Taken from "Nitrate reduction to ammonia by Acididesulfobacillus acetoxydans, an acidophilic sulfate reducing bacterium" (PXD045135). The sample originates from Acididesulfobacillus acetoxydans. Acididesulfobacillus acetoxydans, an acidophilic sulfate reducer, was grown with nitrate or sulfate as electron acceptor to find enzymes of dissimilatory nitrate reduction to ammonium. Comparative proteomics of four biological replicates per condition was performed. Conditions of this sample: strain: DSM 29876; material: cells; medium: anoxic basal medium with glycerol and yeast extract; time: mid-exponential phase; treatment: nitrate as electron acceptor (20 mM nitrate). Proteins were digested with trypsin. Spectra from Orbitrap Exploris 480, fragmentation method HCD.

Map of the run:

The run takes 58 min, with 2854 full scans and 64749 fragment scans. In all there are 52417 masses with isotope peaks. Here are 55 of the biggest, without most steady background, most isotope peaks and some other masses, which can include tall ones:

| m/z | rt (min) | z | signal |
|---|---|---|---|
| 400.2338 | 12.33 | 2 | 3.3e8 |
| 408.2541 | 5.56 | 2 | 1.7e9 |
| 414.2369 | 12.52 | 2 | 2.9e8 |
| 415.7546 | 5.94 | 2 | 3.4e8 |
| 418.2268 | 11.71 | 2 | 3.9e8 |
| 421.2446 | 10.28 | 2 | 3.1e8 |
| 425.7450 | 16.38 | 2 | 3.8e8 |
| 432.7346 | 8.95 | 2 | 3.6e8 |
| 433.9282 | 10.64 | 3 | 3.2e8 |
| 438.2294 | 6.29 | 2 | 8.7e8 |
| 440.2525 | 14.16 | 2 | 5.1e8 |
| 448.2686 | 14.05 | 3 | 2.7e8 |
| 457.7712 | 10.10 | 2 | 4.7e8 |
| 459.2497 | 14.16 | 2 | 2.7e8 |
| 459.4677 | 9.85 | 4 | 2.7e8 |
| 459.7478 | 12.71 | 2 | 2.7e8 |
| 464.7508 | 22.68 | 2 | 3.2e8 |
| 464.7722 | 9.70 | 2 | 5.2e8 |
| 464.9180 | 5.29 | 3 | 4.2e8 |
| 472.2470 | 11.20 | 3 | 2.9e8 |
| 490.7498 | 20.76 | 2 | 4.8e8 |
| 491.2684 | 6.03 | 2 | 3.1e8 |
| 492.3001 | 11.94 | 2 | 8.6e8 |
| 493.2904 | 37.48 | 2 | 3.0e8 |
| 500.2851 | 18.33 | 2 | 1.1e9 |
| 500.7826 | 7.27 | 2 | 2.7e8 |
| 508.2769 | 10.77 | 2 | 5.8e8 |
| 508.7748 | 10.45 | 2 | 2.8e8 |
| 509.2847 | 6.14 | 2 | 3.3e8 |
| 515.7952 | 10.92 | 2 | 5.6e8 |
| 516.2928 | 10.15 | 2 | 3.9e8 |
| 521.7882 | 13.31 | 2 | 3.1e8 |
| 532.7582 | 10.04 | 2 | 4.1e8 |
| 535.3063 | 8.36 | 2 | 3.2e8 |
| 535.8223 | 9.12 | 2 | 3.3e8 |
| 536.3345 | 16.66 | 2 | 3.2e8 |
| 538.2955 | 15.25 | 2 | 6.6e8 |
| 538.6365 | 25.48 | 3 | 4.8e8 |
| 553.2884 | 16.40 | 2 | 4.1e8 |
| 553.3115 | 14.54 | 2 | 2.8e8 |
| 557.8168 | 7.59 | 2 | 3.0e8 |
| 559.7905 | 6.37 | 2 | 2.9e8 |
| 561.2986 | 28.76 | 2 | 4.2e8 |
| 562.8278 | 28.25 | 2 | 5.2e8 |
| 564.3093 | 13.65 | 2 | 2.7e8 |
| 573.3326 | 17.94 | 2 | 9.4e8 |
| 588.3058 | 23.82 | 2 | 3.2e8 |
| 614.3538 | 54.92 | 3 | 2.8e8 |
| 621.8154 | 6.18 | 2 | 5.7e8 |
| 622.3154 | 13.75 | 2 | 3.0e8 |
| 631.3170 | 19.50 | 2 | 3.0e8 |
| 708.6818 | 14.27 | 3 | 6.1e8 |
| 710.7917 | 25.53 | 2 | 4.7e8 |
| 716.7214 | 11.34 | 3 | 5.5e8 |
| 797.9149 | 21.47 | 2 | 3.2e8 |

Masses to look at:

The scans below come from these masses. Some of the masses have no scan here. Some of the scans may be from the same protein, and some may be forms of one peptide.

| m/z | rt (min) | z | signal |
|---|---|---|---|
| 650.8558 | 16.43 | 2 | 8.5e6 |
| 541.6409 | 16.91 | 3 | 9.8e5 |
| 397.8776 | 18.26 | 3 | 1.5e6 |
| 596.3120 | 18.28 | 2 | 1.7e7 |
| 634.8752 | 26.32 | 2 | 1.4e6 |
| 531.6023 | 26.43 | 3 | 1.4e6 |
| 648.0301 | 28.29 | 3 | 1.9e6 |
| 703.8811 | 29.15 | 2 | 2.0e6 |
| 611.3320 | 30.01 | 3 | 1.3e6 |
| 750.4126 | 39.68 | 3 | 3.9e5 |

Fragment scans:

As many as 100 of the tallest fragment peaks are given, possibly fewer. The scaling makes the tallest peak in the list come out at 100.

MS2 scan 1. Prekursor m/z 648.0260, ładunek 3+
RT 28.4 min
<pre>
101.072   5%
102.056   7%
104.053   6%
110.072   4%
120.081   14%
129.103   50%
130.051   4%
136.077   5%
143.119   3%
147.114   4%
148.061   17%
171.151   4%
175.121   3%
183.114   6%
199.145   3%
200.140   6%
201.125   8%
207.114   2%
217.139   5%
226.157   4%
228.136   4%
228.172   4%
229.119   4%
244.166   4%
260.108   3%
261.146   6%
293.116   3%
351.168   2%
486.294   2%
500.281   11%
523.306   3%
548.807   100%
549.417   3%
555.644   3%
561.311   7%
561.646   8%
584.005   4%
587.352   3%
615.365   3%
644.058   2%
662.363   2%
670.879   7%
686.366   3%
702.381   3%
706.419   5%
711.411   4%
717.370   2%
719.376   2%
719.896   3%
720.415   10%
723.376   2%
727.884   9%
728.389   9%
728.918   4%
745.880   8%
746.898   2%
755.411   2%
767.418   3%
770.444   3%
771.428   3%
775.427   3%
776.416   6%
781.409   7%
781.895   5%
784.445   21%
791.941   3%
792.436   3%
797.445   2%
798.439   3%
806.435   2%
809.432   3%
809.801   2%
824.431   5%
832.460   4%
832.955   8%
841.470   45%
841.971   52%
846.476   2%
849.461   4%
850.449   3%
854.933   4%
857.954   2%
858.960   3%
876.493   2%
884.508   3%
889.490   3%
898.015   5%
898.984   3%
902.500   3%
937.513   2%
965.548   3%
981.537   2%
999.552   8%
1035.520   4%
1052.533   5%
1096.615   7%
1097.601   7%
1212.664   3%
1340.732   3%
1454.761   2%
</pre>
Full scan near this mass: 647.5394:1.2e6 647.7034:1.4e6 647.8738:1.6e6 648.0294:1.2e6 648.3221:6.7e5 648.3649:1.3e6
What each peak is: 148.061 y1 | 261.146 y2 | 857.954 y14^2+ | 228.172 b2 | 686.366 b6 | 1340.732 b11 | 670.879 b11^2+ | 720.415 b12^2+ | 784.445 b13^2+ | 841.470 b14^2+ | 898.015 b15^2+ | 130.051 y1-H2O | 797.445 b7-NH3 | 662.363 b11-NH3^2+ | 711.411 b12-H2O^2+ | 775.427 b13-H2O^2+ | 832.460 b14-H2O^2+ | 832.955 b14-NH3^2+ | 889.490 b15-NH3^2+ | 101.072 imm. Q | 102.056 imm. E | 841.971 b14^2+ 13C
Best candidate: VKSELEKIREQVQNIE (confidence 0.90)

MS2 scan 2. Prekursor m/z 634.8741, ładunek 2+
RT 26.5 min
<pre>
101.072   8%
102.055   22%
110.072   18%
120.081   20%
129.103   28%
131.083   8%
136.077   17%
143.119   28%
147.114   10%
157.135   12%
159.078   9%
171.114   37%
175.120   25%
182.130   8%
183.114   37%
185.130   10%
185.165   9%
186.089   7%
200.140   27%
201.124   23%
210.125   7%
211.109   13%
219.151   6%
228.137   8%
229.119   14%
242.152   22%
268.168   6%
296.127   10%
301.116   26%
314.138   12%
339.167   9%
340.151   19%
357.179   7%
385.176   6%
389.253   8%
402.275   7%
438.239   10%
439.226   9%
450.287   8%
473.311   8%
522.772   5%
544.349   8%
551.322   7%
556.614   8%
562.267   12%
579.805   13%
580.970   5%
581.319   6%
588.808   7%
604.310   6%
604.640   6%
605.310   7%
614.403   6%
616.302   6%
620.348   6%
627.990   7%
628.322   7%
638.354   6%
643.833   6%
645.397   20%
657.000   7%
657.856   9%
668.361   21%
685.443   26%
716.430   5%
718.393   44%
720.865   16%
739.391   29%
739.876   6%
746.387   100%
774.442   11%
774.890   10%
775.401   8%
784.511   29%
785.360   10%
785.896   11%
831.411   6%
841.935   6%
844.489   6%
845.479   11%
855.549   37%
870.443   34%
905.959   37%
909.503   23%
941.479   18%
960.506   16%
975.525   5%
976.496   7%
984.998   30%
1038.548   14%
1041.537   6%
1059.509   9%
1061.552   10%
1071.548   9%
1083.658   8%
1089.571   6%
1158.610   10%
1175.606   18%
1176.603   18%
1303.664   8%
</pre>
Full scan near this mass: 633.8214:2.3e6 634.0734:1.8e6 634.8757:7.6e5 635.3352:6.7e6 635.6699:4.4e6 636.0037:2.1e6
What each peak is: 175.120 y1 | 614.403 y5 | 685.443 y6 | 784.511 y7 | 855.549 y8 | 1083.658 y10 | 186.089 b2 | 301.116 b3 | 101.072 imm. Q
Best candidate: ANDLAVAQVVIR (confidence 0.90)
Likely interfering peptide: QVEVLSAAGLEHQHEGLASMFKR [z=4] - 228.137 b2 | 357.179 b3 | 450.287 y3 | 668.361 y5 | 909.503 y8 | 1038.548 y9 | 1175.606 y10 | 1303.664 y11

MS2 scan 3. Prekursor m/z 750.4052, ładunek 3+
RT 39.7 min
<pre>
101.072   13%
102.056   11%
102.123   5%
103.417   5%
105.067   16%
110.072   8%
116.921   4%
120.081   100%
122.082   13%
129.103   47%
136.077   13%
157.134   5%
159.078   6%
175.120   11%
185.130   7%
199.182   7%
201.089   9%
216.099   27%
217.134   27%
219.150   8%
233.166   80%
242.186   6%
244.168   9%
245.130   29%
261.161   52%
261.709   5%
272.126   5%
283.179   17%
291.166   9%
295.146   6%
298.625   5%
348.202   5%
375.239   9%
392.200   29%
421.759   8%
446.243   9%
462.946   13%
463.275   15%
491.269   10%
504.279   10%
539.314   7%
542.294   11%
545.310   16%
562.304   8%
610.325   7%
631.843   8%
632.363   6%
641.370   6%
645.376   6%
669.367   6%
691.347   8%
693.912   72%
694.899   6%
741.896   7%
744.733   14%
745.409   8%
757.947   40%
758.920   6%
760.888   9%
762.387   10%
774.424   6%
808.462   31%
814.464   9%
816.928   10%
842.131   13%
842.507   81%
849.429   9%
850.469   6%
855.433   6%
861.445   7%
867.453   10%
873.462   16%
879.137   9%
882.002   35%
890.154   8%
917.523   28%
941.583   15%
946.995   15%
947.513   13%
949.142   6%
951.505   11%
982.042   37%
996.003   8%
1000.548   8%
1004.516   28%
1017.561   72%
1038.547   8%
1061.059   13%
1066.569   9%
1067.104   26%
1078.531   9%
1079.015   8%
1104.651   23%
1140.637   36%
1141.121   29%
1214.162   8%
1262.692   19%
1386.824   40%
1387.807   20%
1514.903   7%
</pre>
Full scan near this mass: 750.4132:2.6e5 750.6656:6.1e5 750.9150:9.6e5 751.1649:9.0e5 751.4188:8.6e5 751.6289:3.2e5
What each peak is: 291.166 y3 | 1017.561 y9 | 816.928 y14^2+ | 873.462 y15^2+ | 946.995 y16^2+ | 1004.516 y17^2+ | 1061.059 y18^2+ | 242.186 b2 | 504.279 b4 | 129.103 y1-H2O | 1000.548 y9-NH3 | 996.003 y17-NH3^2+ | 744.733 parent-NH3^3+ | 101.072 imm. Q | 102.056 imm. E | 120.081 imm. F
Best candidate: KLDFLLQEMNREINTIGSK (confidence 0.90)

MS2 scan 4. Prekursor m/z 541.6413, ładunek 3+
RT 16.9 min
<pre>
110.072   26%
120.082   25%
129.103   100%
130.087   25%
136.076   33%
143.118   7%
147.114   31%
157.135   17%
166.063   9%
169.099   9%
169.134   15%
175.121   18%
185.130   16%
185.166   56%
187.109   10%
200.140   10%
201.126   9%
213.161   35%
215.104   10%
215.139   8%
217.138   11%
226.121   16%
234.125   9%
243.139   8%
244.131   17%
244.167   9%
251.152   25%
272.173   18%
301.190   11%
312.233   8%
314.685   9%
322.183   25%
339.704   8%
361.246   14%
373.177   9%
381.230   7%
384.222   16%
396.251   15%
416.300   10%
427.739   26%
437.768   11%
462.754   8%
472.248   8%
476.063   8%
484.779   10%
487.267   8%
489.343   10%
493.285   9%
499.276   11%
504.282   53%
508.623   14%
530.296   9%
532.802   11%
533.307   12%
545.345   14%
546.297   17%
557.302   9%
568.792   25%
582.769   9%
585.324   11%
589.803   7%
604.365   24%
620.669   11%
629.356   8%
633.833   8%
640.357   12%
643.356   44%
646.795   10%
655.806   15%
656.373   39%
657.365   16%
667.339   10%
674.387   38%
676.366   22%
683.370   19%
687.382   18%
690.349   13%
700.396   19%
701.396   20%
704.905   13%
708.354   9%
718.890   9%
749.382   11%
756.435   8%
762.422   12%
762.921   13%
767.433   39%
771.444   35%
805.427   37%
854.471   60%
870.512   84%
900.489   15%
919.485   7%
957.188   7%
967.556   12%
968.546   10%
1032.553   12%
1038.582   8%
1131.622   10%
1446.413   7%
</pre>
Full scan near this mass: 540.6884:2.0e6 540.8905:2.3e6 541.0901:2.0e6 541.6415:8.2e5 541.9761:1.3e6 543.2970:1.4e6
What each peak is: 147.114 y1 | 361.246 y3 | 489.343 y4 | 604.365 y5 | 767.433 y6 | 384.222 y6^2+ | 854.471 y7 | 427.739 y7^2+ | 967.556 y8 | 1038.582 y9 | 704.905 y12^2+ | 762.422 y13^2+ | 215.104 b2 | 472.248 b4 | 585.324 b5 | 656.373 b6 | 129.103 y1-H2O | 130.087 y1-NH3 | 187.109 a2 | 373.177 DKE internal | 136.076 imm. Y | 762.921 y13^2+ 13C
Best candidate: VDKELALSYDKTLK (confidence 0.99)
Likely interfering peptide: LHNKVNLMEELRK [z=3] - 251.152 b2 | 416.300 y3 | 545.345 y4 | 674.387 y5 | 805.427 y6 | 1032.553 y8 | 1131.622 y9

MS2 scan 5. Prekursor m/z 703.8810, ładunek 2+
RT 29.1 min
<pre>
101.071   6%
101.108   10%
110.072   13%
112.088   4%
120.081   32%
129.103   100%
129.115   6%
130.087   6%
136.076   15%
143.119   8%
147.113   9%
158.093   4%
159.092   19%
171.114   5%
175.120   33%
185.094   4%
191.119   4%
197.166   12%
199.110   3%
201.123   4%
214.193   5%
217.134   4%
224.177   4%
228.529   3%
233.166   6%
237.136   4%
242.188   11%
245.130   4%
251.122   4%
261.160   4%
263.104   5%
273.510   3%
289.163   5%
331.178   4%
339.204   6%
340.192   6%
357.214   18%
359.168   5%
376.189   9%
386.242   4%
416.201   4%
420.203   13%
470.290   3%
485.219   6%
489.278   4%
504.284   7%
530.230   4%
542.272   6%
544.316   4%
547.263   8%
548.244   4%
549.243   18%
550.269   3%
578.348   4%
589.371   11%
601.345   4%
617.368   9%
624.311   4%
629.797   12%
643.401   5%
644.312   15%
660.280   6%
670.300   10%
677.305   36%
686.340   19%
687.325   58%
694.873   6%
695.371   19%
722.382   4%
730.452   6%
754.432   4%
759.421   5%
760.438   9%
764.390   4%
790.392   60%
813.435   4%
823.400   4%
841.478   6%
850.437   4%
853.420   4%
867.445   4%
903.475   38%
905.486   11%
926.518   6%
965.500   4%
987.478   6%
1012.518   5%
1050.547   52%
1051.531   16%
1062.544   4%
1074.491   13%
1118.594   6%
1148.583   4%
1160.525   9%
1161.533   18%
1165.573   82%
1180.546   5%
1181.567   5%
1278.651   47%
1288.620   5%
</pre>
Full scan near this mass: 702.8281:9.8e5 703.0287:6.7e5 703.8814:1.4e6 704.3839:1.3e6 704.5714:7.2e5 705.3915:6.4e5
Against scan 3, this peptide measures about 842.45 Da lighter. Recurring here: scan 3's b2 and b4. Shifted by that mass: scan 3's y9 to 175.120 (y1 here).
What each peak is: 175.120 y1 | 289.163 y2 | 420.203 y3 | 549.243 y4 | 677.305 y5 | 790.392 y6 | 903.475 y7 | 1050.547 y8 | 1165.573 y9 | 1278.651 y10 | 242.188 b2 | 357.214 b3 | 504.284 b4 | 617.368 b5 | 730.452 b6 | 1118.594 b9 | 158.093 y1-NH3 | 660.280 y5-NH3 | 224.177 b2-H2O | 339.204 b3-H2O | 340.192 b3-NH3 | 841.478 b7-NH3 | 101.108 a1 | 214.193 a2 | 589.371 a5 | 694.873 parent-H2O^2+ | 695.371 parent-NH3^2+ | 233.166 FL-CO internal | 261.160 FL internal | 263.104 DF internal | 376.189 LDF internal | 101.071 imm. Q | 112.088 imm. R-NH3 | 120.081 imm. F | 129.115 imm. R
Best candidate: KLDFLLQEMNR (confidence 0.99)

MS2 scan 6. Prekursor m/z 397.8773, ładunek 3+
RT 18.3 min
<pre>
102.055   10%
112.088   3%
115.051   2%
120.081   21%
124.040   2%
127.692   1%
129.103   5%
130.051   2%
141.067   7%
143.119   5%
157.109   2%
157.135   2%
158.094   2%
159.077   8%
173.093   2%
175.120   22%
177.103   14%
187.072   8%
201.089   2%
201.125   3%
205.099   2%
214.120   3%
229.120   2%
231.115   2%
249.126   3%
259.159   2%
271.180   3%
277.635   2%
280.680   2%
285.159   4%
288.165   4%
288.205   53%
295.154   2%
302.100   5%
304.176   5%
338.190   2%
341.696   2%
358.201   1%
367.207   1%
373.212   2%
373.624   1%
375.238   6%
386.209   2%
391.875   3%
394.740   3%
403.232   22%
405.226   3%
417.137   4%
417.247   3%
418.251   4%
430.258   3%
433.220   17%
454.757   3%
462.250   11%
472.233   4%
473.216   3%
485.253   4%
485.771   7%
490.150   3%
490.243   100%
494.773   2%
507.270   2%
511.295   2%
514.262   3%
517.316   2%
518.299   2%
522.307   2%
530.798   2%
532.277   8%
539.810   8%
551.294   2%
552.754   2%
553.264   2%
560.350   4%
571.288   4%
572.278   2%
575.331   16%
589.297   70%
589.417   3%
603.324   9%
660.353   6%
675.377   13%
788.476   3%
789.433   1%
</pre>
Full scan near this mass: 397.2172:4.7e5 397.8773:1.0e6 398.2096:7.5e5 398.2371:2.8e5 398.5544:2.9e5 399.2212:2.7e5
What each peak is: 175.120 y1 | 288.205 y2 | 403.232 y3 | 532.277 y4 | 589.297 y5 | 295.154 y5^2+ | 304.176 b2 | 433.220 b3 | 490.243 b4 | 603.324 b5 | 660.353 b6 | 157.109 y1-H2O | 158.094 y1-NH3 | 271.180 y2-NH3 | 386.209 y3-NH3 | 514.262 y4-H2O | 571.288 y5-H2O | 572.278 y5-NH3 | 472.233 b4-H2O | 473.216 b4-NH3 | 405.226 a3 | 462.250 a4 | 575.331 a5 | 391.875 parent-H2O^3+ | 159.077 EG-CO internal | 187.072 EG internal | 201.125 DL-CO internal | 229.120 DL internal | 302.100 GED internal | 102.055 imm. E | 112.088 imm. R-NH3 | 120.081 imm. F
Best candidate: RFEGIGEDLR (confidence 0.99)

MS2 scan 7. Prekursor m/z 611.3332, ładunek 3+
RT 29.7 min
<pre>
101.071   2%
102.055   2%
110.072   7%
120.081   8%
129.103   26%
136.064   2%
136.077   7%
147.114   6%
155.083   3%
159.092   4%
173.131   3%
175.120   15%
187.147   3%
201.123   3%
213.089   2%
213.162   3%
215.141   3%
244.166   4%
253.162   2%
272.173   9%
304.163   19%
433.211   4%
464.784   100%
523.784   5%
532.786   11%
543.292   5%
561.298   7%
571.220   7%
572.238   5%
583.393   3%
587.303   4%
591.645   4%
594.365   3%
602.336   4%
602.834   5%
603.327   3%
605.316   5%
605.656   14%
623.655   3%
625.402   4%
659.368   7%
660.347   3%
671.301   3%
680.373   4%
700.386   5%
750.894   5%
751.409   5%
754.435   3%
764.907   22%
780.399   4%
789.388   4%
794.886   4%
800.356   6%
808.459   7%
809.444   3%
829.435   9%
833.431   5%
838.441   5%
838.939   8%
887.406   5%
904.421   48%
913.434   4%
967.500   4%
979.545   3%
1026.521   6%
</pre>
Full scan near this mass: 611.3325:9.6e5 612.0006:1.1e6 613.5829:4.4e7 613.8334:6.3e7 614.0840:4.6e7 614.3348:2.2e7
Against scan 6, the neutral mass is about 640.37 Da heavier. Recurring here: scan 6's b3, b5, b6 and y1.
What each peak is: 175.120 y1 | 304.163 y2 | 659.368 y5 | 464.784 y7^2+ | 838.441 y14^2+ | 433.211 b3 | 603.327 b5 | 660.347 b6 | 789.388 b7 | 904.421 b8 | 587.303 b10^2+ | 700.386 b12^2+ | 764.907 b13^2+ | 829.435 b14^2+ | 887.406 b8-NH3 | 605.316 parent-H2O^3+ | 605.656 parent-NH3^3+ | 102.055 imm. E | 120.081 imm. F | 838.939 y14^2+ 13C
Best candidate: RFEGIGEDLRLIEER (confidence 0.99)

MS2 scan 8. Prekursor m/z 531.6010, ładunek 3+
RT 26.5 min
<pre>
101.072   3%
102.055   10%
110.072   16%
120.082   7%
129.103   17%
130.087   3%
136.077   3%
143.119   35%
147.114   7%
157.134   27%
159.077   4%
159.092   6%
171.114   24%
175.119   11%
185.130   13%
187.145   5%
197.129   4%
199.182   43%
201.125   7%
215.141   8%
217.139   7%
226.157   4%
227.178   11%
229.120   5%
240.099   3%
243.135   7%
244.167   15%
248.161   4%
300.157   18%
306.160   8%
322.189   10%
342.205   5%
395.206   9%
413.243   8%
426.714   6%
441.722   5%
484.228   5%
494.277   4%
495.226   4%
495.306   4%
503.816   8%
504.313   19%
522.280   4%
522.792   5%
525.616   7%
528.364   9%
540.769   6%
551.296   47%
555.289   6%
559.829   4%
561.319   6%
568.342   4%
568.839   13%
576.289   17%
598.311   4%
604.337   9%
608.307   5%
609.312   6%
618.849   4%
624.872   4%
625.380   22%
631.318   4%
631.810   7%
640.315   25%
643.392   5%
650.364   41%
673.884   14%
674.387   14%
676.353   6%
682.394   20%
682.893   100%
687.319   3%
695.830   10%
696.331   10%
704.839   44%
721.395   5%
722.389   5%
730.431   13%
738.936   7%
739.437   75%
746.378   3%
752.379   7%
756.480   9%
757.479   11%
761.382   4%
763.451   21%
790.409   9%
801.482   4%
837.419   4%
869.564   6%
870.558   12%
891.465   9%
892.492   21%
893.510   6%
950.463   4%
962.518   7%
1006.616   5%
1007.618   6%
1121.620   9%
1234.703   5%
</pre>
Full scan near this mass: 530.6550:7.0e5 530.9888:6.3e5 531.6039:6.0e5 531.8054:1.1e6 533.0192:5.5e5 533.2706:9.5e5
What each peak is: 175.119 y1 | 306.160 y2 | 426.714 y6^2+ | 484.228 y7^2+ | 540.769 y8^2+ | 576.289 y9^2+ | 640.315 y10^2+ | 704.839 y11^2+ | 761.382 y12^2+ | 185.130 b2 | 631.318 y10-H2O^2+ | 631.810 y10-NH3^2+ | 695.830 y11-H2O^2+ | 696.331 y11-NH3^2+ | 752.379 y12-H2O^2+ | 157.134 a2 | 101.072 imm. Q | 102.055 imm. E | 120.082 imm. F
Best candidate: ALEQALDRFNEMR (confidence 0.99)
Likely interfering peptide: ILDIEHLLDRKPK [z=3] - 147.114 y1 | 227.178 b2 | 244.167 y2 | 342.205 b3 | 528.364 y4 | 643.392 y5 | 721.395 b6 | 756.480 y6 | 869.564 y7 | 1006.616 y8

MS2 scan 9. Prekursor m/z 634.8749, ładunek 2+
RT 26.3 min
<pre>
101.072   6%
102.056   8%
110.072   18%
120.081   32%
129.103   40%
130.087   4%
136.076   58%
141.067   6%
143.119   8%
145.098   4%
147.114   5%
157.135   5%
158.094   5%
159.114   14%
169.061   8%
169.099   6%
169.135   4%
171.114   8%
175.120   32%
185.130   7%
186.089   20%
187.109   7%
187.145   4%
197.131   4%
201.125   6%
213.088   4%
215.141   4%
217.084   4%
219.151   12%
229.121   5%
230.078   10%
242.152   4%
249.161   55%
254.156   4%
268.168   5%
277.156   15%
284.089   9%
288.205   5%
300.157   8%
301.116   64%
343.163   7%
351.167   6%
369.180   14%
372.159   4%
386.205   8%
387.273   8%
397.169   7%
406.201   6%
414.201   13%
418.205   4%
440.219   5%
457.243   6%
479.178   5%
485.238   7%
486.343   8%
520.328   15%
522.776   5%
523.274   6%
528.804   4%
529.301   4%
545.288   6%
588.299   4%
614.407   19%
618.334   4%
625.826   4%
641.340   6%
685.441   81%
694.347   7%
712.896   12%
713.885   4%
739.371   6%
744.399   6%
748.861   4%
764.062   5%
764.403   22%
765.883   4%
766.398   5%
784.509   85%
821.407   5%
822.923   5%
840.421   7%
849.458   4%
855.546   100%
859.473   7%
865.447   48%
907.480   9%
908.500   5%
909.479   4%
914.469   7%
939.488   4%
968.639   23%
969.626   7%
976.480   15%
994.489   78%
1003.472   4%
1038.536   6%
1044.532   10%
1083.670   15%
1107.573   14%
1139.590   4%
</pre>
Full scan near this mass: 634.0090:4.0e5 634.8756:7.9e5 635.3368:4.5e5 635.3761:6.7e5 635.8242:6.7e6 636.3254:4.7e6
The same precursor as scan 2 and at about the same time. Shared peaks include that scan's b2, b3, y1, y5, y6, y7 and y8.
What each peak is: 175.120 y1 | 288.205 y2 | 387.273 y3 | 486.343 y4 | 614.407 y5 | 685.441 y6 | 784.509 y7 | 855.546 y8 | 968.639 y9 | 186.089 b2 | 301.116 b3 | 414.201 b4 | 485.238 b5 | 169.061 b2-NH3 | 284.089 b3-NH3 | 865.447 b9-NH3 | 158.094 a2 | 386.205 a4 | 457.243 a5 | 143.119 AV-CO internal | 157.135 LA-CO internal | 171.114 AV internal | 185.130 LA internal | 201.125 DL-CO internal | 229.121 DL internal | 230.078 ND internal | 242.152 AVA internal | 300.157 DLA internal | 343.163 NDL internal | 101.072 imm. Q
Best candidate: ANDLAVAQVVIR (confidence 0.99)

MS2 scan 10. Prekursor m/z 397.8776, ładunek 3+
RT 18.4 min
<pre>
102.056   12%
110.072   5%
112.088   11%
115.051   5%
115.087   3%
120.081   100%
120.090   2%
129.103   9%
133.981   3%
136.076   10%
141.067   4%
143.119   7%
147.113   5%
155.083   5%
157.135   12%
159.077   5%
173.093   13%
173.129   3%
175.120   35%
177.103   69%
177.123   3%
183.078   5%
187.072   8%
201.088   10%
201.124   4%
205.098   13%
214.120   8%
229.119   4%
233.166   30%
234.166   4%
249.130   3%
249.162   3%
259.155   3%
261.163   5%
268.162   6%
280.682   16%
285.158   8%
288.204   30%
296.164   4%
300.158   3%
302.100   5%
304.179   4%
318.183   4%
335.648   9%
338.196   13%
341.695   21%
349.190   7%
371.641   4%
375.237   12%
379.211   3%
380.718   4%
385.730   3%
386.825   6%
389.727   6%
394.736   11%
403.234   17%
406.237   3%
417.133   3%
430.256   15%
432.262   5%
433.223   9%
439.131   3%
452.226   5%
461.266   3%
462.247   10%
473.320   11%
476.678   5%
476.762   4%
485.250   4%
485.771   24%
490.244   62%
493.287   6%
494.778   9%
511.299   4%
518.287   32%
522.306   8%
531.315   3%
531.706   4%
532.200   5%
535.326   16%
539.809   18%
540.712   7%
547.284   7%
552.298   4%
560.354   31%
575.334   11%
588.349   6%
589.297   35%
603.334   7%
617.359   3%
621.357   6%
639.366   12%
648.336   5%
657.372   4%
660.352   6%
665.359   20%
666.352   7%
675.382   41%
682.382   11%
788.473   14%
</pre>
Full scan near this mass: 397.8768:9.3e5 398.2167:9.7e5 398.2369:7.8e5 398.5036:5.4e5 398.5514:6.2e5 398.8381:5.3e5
Same precursor as scan 6 and at about the same time. The peaks in common include scan 6's b3, b4, b5, b6, y1, y2, y3 and y5.
What each peak is: 175.120 y1 | 288.204 y2 | 403.234 y3 | 589.297 y5 | 304.179 b2 | 433.223 b3 | 490.244 b4 | 603.334 b5 | 660.352 b6 | 462.247 a4 | 575.334 a5 | 300.158 EGI internal | 302.100 GED internal | 102.056 imm. E | 112.088 imm. R-NH3 | 120.081 imm. F
Best candidate: RFEGIGEDLR (confidence 0.99)

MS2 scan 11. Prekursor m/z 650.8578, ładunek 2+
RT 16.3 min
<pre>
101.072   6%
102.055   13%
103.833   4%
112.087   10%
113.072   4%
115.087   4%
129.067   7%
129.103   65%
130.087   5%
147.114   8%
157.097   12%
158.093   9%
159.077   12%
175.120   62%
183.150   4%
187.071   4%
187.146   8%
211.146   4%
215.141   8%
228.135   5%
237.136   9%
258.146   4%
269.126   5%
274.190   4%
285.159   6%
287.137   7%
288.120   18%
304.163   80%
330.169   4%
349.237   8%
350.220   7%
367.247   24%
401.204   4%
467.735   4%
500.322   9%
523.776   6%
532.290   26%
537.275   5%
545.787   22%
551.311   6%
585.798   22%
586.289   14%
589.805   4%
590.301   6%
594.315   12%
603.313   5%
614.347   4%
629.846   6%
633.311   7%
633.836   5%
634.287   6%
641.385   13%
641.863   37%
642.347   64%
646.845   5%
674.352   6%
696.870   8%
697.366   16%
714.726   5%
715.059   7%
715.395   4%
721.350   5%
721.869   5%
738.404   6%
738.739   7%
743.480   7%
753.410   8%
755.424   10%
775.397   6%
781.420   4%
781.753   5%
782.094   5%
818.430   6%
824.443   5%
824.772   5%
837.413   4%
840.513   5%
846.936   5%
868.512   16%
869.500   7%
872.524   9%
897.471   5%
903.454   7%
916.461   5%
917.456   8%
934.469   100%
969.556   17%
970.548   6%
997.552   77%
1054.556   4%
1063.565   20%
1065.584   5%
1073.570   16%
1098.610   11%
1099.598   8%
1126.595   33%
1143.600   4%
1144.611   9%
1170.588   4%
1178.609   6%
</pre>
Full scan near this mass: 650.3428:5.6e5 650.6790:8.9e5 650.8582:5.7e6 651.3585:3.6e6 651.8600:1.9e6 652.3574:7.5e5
What each peak is: 175.120 y1 | 304.163 y2 | 603.313 y5 | 674.352 y6 | 837.413 y7 | 934.469 y8 | 467.735 y8^2+ | 545.787 y9^2+ | 594.315 y10^2+ | 211.146 b2 | 367.247 b3 | 755.424 b7 | 868.512 b8 | 997.552 b9 | 1126.595 b10 | 158.093 y1-NH3 | 287.137 y2-NH3 | 586.289 y5-NH3 | 916.461 y8-H2O | 537.275 y9-NH3^2+ | 1170.588 y10-NH3 | 585.798 y10-NH3^2+ | 349.237 b3-H2O | 350.220 b3-NH3 | 738.404 b7-NH3 | 183.150 a2 | 840.513 a8 | 969.556 a9 | 642.347 parent-NH3^2+ | 101.072 AG-CO internal | 129.067 AG internal | 102.055 imm. E | 112.087 imm. R-NH3
Best candidate: LPRPYAGLEER (confidence 0.99)

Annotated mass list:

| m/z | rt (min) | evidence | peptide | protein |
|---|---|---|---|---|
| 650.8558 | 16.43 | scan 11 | LPRPYAGLEER | UPF0701 protein YloC (A0A8S0Y4B4) |
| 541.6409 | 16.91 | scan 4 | VDKELALSYDKTLK | UPF0701 protein YloC (A0A8S0Y4B4) |
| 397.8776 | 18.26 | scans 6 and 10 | RFEGIGEDLR | UPF0701 protein YloC (A0A8S0Y4B4) |
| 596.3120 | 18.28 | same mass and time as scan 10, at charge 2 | RFEGIGEDLR | UPF0701 protein YloC (A0A8S0Y4B4) |
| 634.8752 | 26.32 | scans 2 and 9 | ANDLAVAQVVIR | UPF0701 protein YloC (A0A8S0Y4B4) |
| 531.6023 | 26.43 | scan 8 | ALEQALDRFNEMR | UPF0701 protein YloC (A0A8S0Y4B4) |
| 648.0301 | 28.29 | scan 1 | VKSELEKIREQVQNIE | UPF0701 protein YloC (A0A8S0Y4B4) |
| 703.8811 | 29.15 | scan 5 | KLDFLLQEMNR | UPF0701 protein YloC (A0A8S0Y4B4) |
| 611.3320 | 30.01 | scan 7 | RFEGIGEDLRLIEER | UPF0701 protein YloC (A0A8S0Y4B4) |
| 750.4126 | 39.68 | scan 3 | KLDFLLQEMNREINTIGSK | UPF0701 protein YloC (A0A8S0Y4B4) |

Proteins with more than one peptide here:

- Scans 1, 2, 3, 4, 5, 6, 7, 8, 9, 10 and 11: 9 peptides of UPF0701 protein YloC (DEACI_0135, A0A8S0Y4B4). These scans cover residues 38-48, 80-93, 136-148, 162-176 and 246-292 of its 292 residues.